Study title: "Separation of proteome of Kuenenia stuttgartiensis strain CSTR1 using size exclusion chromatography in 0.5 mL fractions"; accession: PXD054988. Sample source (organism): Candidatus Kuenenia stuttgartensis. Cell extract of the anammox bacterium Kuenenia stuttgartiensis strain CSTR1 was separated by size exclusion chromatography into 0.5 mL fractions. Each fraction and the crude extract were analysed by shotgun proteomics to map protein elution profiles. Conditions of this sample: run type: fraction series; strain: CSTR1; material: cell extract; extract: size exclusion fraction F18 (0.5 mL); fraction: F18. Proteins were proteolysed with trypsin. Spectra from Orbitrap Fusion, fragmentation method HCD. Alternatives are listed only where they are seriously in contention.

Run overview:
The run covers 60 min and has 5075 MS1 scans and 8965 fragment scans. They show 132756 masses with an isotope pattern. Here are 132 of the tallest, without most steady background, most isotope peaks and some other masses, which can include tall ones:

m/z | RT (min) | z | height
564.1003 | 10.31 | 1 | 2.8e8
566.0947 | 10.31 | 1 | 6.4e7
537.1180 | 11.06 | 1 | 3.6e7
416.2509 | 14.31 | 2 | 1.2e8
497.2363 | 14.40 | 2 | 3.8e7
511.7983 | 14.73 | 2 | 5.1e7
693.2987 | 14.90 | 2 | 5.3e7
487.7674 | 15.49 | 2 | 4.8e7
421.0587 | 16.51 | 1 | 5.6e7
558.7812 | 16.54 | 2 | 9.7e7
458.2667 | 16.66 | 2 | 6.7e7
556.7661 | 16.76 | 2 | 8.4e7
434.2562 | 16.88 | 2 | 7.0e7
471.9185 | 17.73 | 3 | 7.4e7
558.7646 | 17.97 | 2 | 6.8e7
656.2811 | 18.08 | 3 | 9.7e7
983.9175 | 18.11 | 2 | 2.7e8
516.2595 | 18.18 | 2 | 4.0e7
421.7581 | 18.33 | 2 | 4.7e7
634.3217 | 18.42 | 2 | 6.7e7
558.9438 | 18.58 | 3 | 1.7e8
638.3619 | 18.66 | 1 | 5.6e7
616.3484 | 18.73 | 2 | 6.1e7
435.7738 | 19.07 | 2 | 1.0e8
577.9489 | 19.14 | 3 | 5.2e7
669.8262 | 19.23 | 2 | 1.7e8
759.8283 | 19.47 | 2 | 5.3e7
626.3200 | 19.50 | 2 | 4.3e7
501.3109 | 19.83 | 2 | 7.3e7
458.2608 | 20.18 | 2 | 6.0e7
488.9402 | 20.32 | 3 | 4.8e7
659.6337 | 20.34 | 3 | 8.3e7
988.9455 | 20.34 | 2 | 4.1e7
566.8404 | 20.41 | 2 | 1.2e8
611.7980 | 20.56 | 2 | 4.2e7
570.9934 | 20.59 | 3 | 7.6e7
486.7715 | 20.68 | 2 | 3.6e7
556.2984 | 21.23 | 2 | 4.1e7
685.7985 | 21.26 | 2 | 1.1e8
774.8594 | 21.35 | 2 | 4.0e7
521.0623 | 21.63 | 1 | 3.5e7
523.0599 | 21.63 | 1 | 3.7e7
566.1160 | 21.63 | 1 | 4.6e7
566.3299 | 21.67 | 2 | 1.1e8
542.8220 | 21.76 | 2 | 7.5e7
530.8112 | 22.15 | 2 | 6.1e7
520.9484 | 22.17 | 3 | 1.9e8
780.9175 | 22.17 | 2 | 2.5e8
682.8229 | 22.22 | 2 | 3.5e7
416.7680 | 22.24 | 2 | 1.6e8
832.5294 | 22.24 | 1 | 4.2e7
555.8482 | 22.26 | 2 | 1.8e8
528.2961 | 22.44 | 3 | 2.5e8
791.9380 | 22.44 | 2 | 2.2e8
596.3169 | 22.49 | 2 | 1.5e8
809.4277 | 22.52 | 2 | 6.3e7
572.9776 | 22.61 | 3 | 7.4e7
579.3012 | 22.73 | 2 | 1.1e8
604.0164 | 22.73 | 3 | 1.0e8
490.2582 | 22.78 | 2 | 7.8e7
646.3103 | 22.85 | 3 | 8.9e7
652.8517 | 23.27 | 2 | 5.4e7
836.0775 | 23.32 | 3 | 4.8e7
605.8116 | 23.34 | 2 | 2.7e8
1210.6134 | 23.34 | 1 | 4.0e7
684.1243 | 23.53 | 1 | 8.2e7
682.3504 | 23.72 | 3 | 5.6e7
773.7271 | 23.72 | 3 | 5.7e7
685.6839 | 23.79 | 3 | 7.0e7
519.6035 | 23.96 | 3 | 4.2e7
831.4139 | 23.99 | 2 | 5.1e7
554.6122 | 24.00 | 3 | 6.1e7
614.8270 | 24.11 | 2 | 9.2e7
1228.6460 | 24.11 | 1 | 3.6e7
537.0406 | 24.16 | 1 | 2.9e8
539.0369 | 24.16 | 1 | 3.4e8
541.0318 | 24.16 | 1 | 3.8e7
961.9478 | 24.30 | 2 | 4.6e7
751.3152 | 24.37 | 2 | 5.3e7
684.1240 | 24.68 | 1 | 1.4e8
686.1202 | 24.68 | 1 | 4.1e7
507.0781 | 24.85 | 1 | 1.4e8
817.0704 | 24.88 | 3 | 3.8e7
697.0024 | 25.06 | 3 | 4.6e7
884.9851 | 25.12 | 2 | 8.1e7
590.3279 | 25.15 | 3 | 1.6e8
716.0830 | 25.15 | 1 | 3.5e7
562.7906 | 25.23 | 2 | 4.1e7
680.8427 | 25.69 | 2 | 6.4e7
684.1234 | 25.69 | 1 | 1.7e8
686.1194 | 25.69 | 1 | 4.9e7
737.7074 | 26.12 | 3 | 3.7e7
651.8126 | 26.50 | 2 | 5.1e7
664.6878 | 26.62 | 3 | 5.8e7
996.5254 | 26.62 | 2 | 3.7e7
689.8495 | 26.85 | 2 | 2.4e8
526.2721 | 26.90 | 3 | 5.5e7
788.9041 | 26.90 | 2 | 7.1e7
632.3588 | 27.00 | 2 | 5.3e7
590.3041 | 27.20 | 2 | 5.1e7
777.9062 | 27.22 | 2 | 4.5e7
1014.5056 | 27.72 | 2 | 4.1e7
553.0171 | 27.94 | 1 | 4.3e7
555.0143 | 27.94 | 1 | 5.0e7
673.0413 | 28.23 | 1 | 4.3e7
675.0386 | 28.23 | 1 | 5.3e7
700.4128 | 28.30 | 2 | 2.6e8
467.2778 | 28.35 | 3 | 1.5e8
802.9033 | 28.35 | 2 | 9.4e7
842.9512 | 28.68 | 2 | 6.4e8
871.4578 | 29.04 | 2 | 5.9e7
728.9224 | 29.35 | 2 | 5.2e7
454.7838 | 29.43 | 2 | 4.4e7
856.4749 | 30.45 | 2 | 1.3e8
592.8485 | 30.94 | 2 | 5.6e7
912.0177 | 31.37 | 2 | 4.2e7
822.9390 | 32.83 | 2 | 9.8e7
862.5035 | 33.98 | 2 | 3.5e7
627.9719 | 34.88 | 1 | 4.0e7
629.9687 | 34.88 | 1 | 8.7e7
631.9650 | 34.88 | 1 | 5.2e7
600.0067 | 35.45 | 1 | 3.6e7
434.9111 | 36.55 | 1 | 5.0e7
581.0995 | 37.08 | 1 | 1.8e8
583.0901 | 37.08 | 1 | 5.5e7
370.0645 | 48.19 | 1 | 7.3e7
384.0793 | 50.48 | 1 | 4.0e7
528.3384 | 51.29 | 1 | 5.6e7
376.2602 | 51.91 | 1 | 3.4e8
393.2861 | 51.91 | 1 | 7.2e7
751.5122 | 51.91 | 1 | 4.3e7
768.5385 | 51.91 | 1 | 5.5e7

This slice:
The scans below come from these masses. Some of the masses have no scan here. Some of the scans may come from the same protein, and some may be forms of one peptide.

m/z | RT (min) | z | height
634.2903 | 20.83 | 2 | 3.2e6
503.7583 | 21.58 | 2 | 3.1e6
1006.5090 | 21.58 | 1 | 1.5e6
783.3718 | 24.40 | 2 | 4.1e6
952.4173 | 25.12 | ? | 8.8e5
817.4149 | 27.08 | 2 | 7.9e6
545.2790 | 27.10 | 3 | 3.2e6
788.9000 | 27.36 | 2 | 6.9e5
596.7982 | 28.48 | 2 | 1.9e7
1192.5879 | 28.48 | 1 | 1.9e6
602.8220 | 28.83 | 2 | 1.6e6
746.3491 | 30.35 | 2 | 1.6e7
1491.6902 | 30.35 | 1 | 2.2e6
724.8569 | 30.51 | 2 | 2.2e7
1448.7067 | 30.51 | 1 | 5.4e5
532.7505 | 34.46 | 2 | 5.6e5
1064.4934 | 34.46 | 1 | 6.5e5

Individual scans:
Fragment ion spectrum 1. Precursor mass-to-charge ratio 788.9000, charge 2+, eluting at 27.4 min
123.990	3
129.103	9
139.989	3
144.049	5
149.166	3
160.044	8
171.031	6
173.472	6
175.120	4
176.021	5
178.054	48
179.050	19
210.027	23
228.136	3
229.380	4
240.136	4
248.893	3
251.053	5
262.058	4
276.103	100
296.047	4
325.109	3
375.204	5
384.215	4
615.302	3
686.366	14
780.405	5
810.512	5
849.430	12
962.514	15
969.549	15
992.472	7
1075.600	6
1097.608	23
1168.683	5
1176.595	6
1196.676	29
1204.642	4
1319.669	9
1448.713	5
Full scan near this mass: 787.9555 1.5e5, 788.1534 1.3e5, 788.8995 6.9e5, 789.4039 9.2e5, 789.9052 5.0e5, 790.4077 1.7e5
Annotation: 175.120 -> y1+; 686.366 -> y5+; 849.430 -> y6+; 962.514 -> y7+; 1075.600 -> y8+; 1204.642 -> y9+; 1319.669 -> y10+; 1448.713 -> y11+; 615.302 -> b5+; 240.136 -> b2-H2O+
First choice: KEDEILYPWIDR (prob. 90%)
Source protein: Hemerythrin HHE cation binding domain protein (KsCSTR_40340, Q1Q7N9, Kuenenia stuttgartiensis)

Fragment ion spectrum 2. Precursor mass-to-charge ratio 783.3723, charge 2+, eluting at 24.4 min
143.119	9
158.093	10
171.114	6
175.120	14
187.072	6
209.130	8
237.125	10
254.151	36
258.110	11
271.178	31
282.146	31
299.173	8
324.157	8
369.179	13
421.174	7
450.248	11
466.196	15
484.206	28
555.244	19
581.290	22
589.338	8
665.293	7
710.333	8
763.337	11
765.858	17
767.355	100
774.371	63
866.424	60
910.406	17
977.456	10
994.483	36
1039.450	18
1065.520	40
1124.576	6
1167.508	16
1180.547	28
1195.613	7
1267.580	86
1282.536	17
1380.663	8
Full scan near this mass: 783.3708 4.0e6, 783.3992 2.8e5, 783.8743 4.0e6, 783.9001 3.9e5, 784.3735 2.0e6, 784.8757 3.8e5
Annotation: 175.120 -> y1+; 450.248 -> y3+; 581.290 -> y4+; 710.333 -> y5+; 767.355 -> y6+; 866.424 -> y7+; 994.483 -> y8+; 1065.520 -> y9+; 1180.547 -> y10+; 1267.580 -> y11+; 1380.663 -> y12+; 299.173 -> b2+; 977.456 -> y8-NH3+; 282.146 -> b2-NH3+; 369.179 -> b3-NH3+; 484.206 -> b4-NH3+; 555.244 -> b5-NH3+; 158.093 -> a1+; 271.178 -> a2+; 774.371 -> p-H2O++; 187.072 -> internal DA
First choice: (+57.02)-QLSDAQVGEMFQR (prob. 35%); alternatively something unlisted (prob. 65%)
Source protein: Hemerythrin HHE cation binding domain protein (KsCSTR_40340, Q1Q7N9, Kuenenia stuttgartiensis), if the peptide is right

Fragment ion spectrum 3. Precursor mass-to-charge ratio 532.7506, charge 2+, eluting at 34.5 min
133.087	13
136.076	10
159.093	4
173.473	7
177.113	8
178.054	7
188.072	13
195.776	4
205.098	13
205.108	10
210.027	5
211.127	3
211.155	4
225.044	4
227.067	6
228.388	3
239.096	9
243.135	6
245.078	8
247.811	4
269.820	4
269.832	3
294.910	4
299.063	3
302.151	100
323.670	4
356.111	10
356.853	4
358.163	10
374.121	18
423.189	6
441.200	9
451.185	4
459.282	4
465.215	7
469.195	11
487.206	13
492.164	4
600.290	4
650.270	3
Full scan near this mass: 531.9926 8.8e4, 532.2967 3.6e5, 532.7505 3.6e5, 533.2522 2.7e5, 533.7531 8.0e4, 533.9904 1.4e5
Annotation: 205.098 -> y1+; 302.151 -> y2+; 465.215 -> y3+; 245.078 -> b2+; 374.121 -> b3+; 487.206 -> b4+; 600.290 -> b5+; 227.067 -> b2-H2O+; 356.111 -> b3-H2O+; 469.195 -> b4-H2O+; 243.135 -> internal EI; 358.163 -> internal DEI; 136.076 -> immonium Y; 159.093 -> immonium W
First choice: EDEILYPW (prob. 99%)
Source protein: Hemerythrin HHE cation binding domain protein (KsCSTR_40340, Q1Q7N9, Kuenenia stuttgartiensis)

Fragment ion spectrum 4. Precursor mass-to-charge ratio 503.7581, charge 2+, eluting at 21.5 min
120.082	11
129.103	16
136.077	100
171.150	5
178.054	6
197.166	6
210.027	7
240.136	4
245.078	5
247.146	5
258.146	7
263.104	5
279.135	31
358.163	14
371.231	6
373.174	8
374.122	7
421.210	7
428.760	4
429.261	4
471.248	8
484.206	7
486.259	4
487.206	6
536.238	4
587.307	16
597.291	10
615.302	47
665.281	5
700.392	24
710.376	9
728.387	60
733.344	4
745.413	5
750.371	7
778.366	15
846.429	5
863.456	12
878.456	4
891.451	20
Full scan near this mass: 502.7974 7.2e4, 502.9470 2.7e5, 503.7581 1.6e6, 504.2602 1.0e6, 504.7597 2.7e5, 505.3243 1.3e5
Annotation: 279.135 -> y2+; 258.146 -> b2+; 373.174 -> b3+; 615.302 -> b5+; 728.387 -> b6+; 891.451 -> b7+; 240.136 -> b2-H2O+; 484.206 -> b4-H2O+; 597.291 -> b5-H2O+; 710.376 -> b6-H2O+; 587.307 -> a5+; 700.392 -> a6+; 863.456 -> a7+; 245.078 -> internal ED; 358.163 -> internal DEI; 374.122 -> internal EDE; 471.248 -> internal DEIL; 487.206 -> internal EDEI; 136.077 -> immonium Y
First choice: KEDEILYP (prob. 98%)
Source protein: Hemerythrin HHE cation binding domain protein (KsCSTR_40340, Q1Q7N9, Kuenenia stuttgartiensis)

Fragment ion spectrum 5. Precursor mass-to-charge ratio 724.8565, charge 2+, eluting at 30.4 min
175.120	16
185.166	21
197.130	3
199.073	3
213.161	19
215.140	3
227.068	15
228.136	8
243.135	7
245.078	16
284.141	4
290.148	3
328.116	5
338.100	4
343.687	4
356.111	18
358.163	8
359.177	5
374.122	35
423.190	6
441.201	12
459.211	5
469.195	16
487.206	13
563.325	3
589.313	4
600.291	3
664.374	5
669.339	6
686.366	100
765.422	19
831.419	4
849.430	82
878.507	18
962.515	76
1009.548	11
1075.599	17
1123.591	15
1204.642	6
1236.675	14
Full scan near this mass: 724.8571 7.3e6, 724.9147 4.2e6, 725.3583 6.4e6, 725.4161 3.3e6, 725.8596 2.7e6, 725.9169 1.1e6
Relative to scan 1, the neutral mass is about 128.09 Da lighter. Recurring here: scan 1's y1+, y5+, y6+, y7+, y8+ and y9+. Moved by the same mass: scan 1's b5+ to 487.206 (b4+ here).
Annotation: 175.120 -> y1+; 290.148 -> y2+; 589.313 -> y4+; 686.366 -> y5+; 343.687 -> y5++; 849.430 -> y6+; 962.515 -> y7+; 1075.599 -> y8+; 1204.642 -> y9+; 245.078 -> b2+; 374.122 -> b3+; 487.206 -> b4+; 600.291 -> b5+; 669.339 -> y5-NH3+; 831.419 -> y6-H2O+; 227.068 -> b2-H2O+; 356.111 -> b3-H2O+; 469.195 -> b4-H2O+; 459.211 -> a4+; 215.140 -> internal EI-CO; 243.135 -> internal EI; 284.141 -> internal PW; 358.163 -> internal DEI
First choice: EDEILYPWIDR (prob. 99%)
Source protein: Hemerythrin HHE cation binding domain protein (KsCSTR_40340, Q1Q7N9, Kuenenia stuttgartiensis)

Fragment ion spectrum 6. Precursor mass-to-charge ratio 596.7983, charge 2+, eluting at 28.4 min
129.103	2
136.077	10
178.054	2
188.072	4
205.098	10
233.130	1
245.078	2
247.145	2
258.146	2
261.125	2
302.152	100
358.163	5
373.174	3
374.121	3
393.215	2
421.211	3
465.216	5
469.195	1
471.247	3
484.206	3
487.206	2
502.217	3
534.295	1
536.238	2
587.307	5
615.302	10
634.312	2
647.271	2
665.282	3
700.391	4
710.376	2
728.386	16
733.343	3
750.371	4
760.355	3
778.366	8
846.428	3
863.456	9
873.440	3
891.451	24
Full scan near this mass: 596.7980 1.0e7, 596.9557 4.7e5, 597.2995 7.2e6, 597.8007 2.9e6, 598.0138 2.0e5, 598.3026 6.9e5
Against scan 3, this peptide measures about 128.10 Da heavier. Shared peaks include scan 3's y1+, y2+ and y3+. Moved by the same mass: scan 3's b2+ to 373.174 (b3+ here), b3+ to 502.217 (b4+ here), b4+ to 615.302 (b5+ here), b5+ to 728.386 (b6+ here).
Annotation: 205.098 -> y1+; 302.152 -> y2+; 465.216 -> y3+; 258.146 -> b2+; 373.174 -> b3+; 502.217 -> b4+; 615.302 -> b5+; 728.386 -> b6+; 891.451 -> b7+; 484.206 -> b4-H2O+; 710.376 -> b6-H2O+; 873.440 -> b7-H2O+; 587.307 -> a5+; 700.391 -> a6+; 863.456 -> a7+; 233.130 -> internal YP-CO; 245.078 -> internal ED; 261.125 -> internal YP; 358.163 -> internal DEI; 374.121 -> internal EDE; 471.247 -> internal DEIL; 487.206 -> internal EDEI; 136.077 -> immonium Y
First choice: KEDEILYPW (prob. 99%)
Source protein: Hemerythrin HHE cation binding domain protein (KsCSTR_40340, Q1Q7N9, Kuenenia stuttgartiensis)

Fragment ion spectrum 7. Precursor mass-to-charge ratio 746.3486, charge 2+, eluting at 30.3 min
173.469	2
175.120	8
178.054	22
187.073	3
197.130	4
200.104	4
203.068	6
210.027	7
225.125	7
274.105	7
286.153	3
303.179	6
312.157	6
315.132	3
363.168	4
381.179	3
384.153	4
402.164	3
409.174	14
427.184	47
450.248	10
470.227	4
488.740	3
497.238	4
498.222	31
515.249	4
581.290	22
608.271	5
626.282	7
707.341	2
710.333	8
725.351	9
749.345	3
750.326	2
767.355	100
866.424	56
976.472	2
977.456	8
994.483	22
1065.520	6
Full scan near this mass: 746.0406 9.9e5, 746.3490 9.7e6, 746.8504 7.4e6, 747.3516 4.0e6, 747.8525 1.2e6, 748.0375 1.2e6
Annotation: 175.120 -> y1+; 303.179 -> y2+; 450.248 -> y3+; 581.290 -> y4+; 710.333 -> y5+; 767.355 -> y6+; 866.424 -> y7+; 994.483 -> y8+; 1065.520 -> y9+; 225.125 -> b2+; 312.157 -> b3+; 427.184 -> b4+; 498.222 -> b5+; 626.282 -> b6+; 725.351 -> b7+; 286.153 -> y2-NH3+; 749.345 -> y6-H2O+; 750.326 -> y6-NH3+; 976.472 -> y8-H2O+; 977.456 -> y8-NH3+; 488.740 -> y8-H2O++; 409.174 -> b4-H2O+; 608.271 -> b6-H2O+; 707.341 -> b7-H2O+; 197.130 -> a2+; 470.227 -> a5+; 187.073 -> internal DA; 200.104 -> internal AQ; 203.068 -> internal SD; 274.105 -> internal SDA; 315.132 -> internal DAQ; 402.164 -> internal SDAQ
First choice: (-17.03)-QLSDAQVGEMFQR (prob. 99%)
Source protein: Hemerythrin HHE cation binding domain protein (KsCSTR_40340, Q1Q7N9, Kuenenia stuttgartiensis)

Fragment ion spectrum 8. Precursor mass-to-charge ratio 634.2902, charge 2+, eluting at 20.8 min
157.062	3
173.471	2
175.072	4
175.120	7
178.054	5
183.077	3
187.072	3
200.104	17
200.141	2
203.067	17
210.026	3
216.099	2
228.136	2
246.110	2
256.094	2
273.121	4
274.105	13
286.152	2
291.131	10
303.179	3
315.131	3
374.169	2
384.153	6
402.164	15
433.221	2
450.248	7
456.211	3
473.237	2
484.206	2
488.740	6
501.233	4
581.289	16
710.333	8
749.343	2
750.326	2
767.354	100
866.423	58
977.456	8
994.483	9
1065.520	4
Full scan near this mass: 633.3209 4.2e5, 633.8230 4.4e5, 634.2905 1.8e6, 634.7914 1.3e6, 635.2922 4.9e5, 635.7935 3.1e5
Compared with scan 7, this peptide measures about 224.12 Da lighter. Recurring here: that scan's y2+, y3+, y4+, y5+, y6+, y7+, y8+ and y9+. Shifted by that mass: scan 7's b4+ to 203.067 (b2+ here), b5+ to 274.105 (b3+ here), b6+ to 402.164 (b4+ here), b7+ to 501.233 (b5+ here).
Annotation: 175.120 -> y1+; 303.179 -> y2+; 450.248 -> y3+; 581.289 -> y4+; 710.333 -> y5+; 767.354 -> y6+; 866.423 -> y7+; 994.483 -> y8+; 1065.520 -> y9+; 203.067 -> b2+; 274.105 -> b3+; 402.164 -> b4+; 501.233 -> b5+; 286.152 -> y2-NH3+; 433.221 -> y3-NH3+; 749.343 -> y6-H2O+; 750.326 -> y6-NH3+; 977.456 -> y8-NH3+; 488.740 -> y8-H2O++; 256.094 -> b3-H2O+; 384.153 -> b4-H2O+; 484.206 -> b5-NH3+; 175.072 -> a2+; 246.110 -> a3+; 374.169 -> a4+; 473.237 -> a5+; 187.072 -> internal DA; 200.104 -> internal AQ; 200.141 -> internal QV-CO; 228.136 -> internal QV; 315.131 -> internal DAQ
First choice: SDAQVGEMFQR (prob. 99%)
Source protein: Hemerythrin HHE cation binding domain protein (KsCSTR_40340, Q1Q7N9, Kuenenia stuttgartiensis)

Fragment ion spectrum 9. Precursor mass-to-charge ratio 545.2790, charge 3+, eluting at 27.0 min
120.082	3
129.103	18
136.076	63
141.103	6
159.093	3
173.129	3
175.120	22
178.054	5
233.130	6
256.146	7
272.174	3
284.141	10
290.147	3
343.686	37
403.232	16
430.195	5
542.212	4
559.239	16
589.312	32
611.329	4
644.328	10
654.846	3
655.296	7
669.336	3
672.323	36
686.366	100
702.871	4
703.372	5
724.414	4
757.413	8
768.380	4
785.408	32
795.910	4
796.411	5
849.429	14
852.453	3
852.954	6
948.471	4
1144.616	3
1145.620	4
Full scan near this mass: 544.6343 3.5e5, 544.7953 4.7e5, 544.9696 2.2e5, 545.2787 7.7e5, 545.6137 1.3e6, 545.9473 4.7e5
Annotation: 175.120 -> y1+; 290.147 -> y2+; 403.232 -> y3+; 589.312 -> y4+; 686.366 -> y5+; 343.686 -> y5++; 849.429 -> y6+; 430.195 -> b3+; 559.239 -> b4+; 672.323 -> b5+; 785.408 -> b6+; 948.471 -> b7+; 669.336 -> y5-NH3+; 542.212 -> b4-NH3+; 655.296 -> b5-NH3+; 768.380 -> b6-NH3+; 644.328 -> a5+; 757.413 -> a6+; 256.146 -> internal PW-CO; 284.141 -> internal PW; 136.076 -> immonium Y; 159.093 -> immonium W
First choice: (+57.02)-KEDEILYPWIDR (prob. 40%); alternatively KED(+57.02)EILYPWIDR (prob. 20%); alternatively KE(+57.02)DEILYPWIDR (prob. 15%); alternatively something unlisted (prob. 25%)
Positional isomers that this scan does not fully resolve.
Source protein: Hemerythrin HHE cation binding domain protein (KsCSTR_40340, Q1Q7N9, Kuenenia stuttgartiensis), if the peptide is right

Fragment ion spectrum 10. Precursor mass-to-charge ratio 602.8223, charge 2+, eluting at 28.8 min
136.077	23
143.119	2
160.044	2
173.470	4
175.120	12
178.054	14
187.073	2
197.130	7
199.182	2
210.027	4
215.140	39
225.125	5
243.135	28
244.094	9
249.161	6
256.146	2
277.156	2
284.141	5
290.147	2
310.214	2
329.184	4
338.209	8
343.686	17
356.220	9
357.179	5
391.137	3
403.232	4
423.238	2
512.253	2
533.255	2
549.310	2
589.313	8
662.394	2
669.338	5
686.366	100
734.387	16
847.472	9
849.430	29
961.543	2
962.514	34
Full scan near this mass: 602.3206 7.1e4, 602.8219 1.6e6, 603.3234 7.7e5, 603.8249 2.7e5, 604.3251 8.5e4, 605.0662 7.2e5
Relative to scan 5, the neutral mass is about 244.07 Da lighter. Recurring here: scan 5's y1+, y2+, y4+, y5+, y5++, y6+ and y7+. Shifted by that mass: that scan's b4+ to 243.135 (b2+ here), b5+ to 356.220 (b3+ here).
Annotation: 175.120 -> y1+; 290.147 -> y2+; 403.232 -> y3+; 589.313 -> y4+; 686.366 -> y5+; 343.686 -> y5++; 849.430 -> y6+; 962.514 -> y7+; 243.135 -> b2+; 356.220 -> b3+; 669.338 -> y5-NH3+; 225.125 -> b2-H2O+; 338.209 -> b3-H2O+; 215.140 -> a2+; 249.161 -> internal LY-CO; 256.146 -> internal PW-CO; 277.156 -> internal LY; 284.141 -> internal PW; 512.253 -> internal PWID; 136.077 -> immonium Y
First choice: EILYPWIDR (prob. 99%)
Source protein: Hemerythrin HHE cation binding domain protein (KsCSTR_40340, Q1Q7N9, Kuenenia stuttgartiensis)

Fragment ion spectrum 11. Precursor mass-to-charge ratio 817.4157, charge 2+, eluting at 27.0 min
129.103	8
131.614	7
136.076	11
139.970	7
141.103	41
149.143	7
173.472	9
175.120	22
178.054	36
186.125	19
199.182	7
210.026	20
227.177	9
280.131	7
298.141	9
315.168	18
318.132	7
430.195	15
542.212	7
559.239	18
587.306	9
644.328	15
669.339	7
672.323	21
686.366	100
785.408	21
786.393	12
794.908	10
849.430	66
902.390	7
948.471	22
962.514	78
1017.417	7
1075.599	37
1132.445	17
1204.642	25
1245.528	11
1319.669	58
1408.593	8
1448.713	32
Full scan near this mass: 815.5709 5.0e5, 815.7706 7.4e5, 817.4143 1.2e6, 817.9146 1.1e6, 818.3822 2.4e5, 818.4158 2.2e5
Against scan 1, this peptide measures about 57.03 Da heavier. Shared peaks include scan 1's y1+, y5+, y6+, y7+, y8+, y9+, y10+ and y11+. Shifted by that mass: that scan's b5+ to 672.323.
Annotation: 175.120 -> y1+; 686.366 -> y5+; 849.430 -> y6+; 962.514 -> y7+; 1075.599 -> y8+; 1204.642 -> y9+; 1319.669 -> y10+; 1448.713 -> y11+; 186.125 -> b1+; 315.168 -> b2+; 430.195 -> b3+; 559.239 -> b4+; 672.323 -> b5+; 785.408 -> b6+; 948.471 -> b7+; 669.339 -> y5-NH3+; 298.141 -> b2-NH3+; 542.212 -> b4-NH3+; 644.328 -> a5+; 199.182 -> internal IL-CO; 227.177 -> internal IL; 136.076 -> immonium Y
First choice: (+57.02)-KEDEILYPWIDR (prob. 85%); alternatively something unlisted (prob. 15%)
Source protein: Hemerythrin HHE cation binding domain protein (KsCSTR_40340, Q1Q7N9, Kuenenia stuttgartiensis)

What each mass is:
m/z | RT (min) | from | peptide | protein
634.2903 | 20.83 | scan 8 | SDAQVGEMFQR | Hemerythrin HHE cation binding domain protein (Q1Q7N9)
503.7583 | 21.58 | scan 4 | KEDEILYP | Hemerythrin HHE cation binding domain protein (Q1Q7N9)
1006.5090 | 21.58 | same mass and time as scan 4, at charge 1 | KEDEILYP | Hemerythrin HHE cation binding domain protein (Q1Q7N9)
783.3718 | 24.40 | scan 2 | (+57.02)-QLSDAQVGEMFQR (only a guess) | Hemerythrin HHE cation binding domain protein (Q1Q7N9), if the peptide is right
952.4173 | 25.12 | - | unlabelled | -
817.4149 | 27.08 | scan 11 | (+57.02)-KEDEILYPWIDR | Hemerythrin HHE cation binding domain protein (Q1Q7N9)
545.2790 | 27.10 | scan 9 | (+57.02)-KEDEILYPWIDR (only a guess) | Hemerythrin HHE cation binding domain protein (Q1Q7N9), if the peptide is right
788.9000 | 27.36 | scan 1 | KEDEILYPWIDR | Hemerythrin HHE cation binding domain protein (Q1Q7N9)
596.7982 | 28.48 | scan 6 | KEDEILYPW | Hemerythrin HHE cation binding domain protein (Q1Q7N9)
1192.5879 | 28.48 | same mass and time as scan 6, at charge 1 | KEDEILYPW | Hemerythrin HHE cation binding domain protein (Q1Q7N9)
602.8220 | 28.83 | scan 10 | EILYPWIDR | Hemerythrin HHE cation binding domain protein (Q1Q7N9)
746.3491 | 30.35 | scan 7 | (-17.03)-QLSDAQVGEMFQR | Hemerythrin HHE cation binding domain protein (Q1Q7N9)
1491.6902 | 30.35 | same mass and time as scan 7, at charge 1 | (-17.03)-QLSDAQVGEMFQR | Hemerythrin HHE cation binding domain protein (Q1Q7N9)
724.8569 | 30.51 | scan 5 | EDEILYPWIDR | Hemerythrin HHE cation binding domain protein (Q1Q7N9)
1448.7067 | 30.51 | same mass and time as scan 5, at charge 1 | EDEILYPWIDR | Hemerythrin HHE cation binding domain protein (Q1Q7N9)
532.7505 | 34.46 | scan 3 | EDEILYPW | Hemerythrin HHE cation binding domain protein (Q1Q7N9)
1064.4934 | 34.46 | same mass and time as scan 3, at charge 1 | EDEILYPW | Hemerythrin HHE cation binding domain protein (Q1Q7N9)

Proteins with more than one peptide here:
- Scans 1, 3, 4, 5, 6, 7, 8, 10 and 11: 8 peptides of Hemerythrin HHE cation binding domain protein (KsCSTR_40340, Q1Q7N9, Kuenenia stuttgartiensis). These scans cover residues 208-232 of its 265 residues. Scans 2 and 9 may belong here too.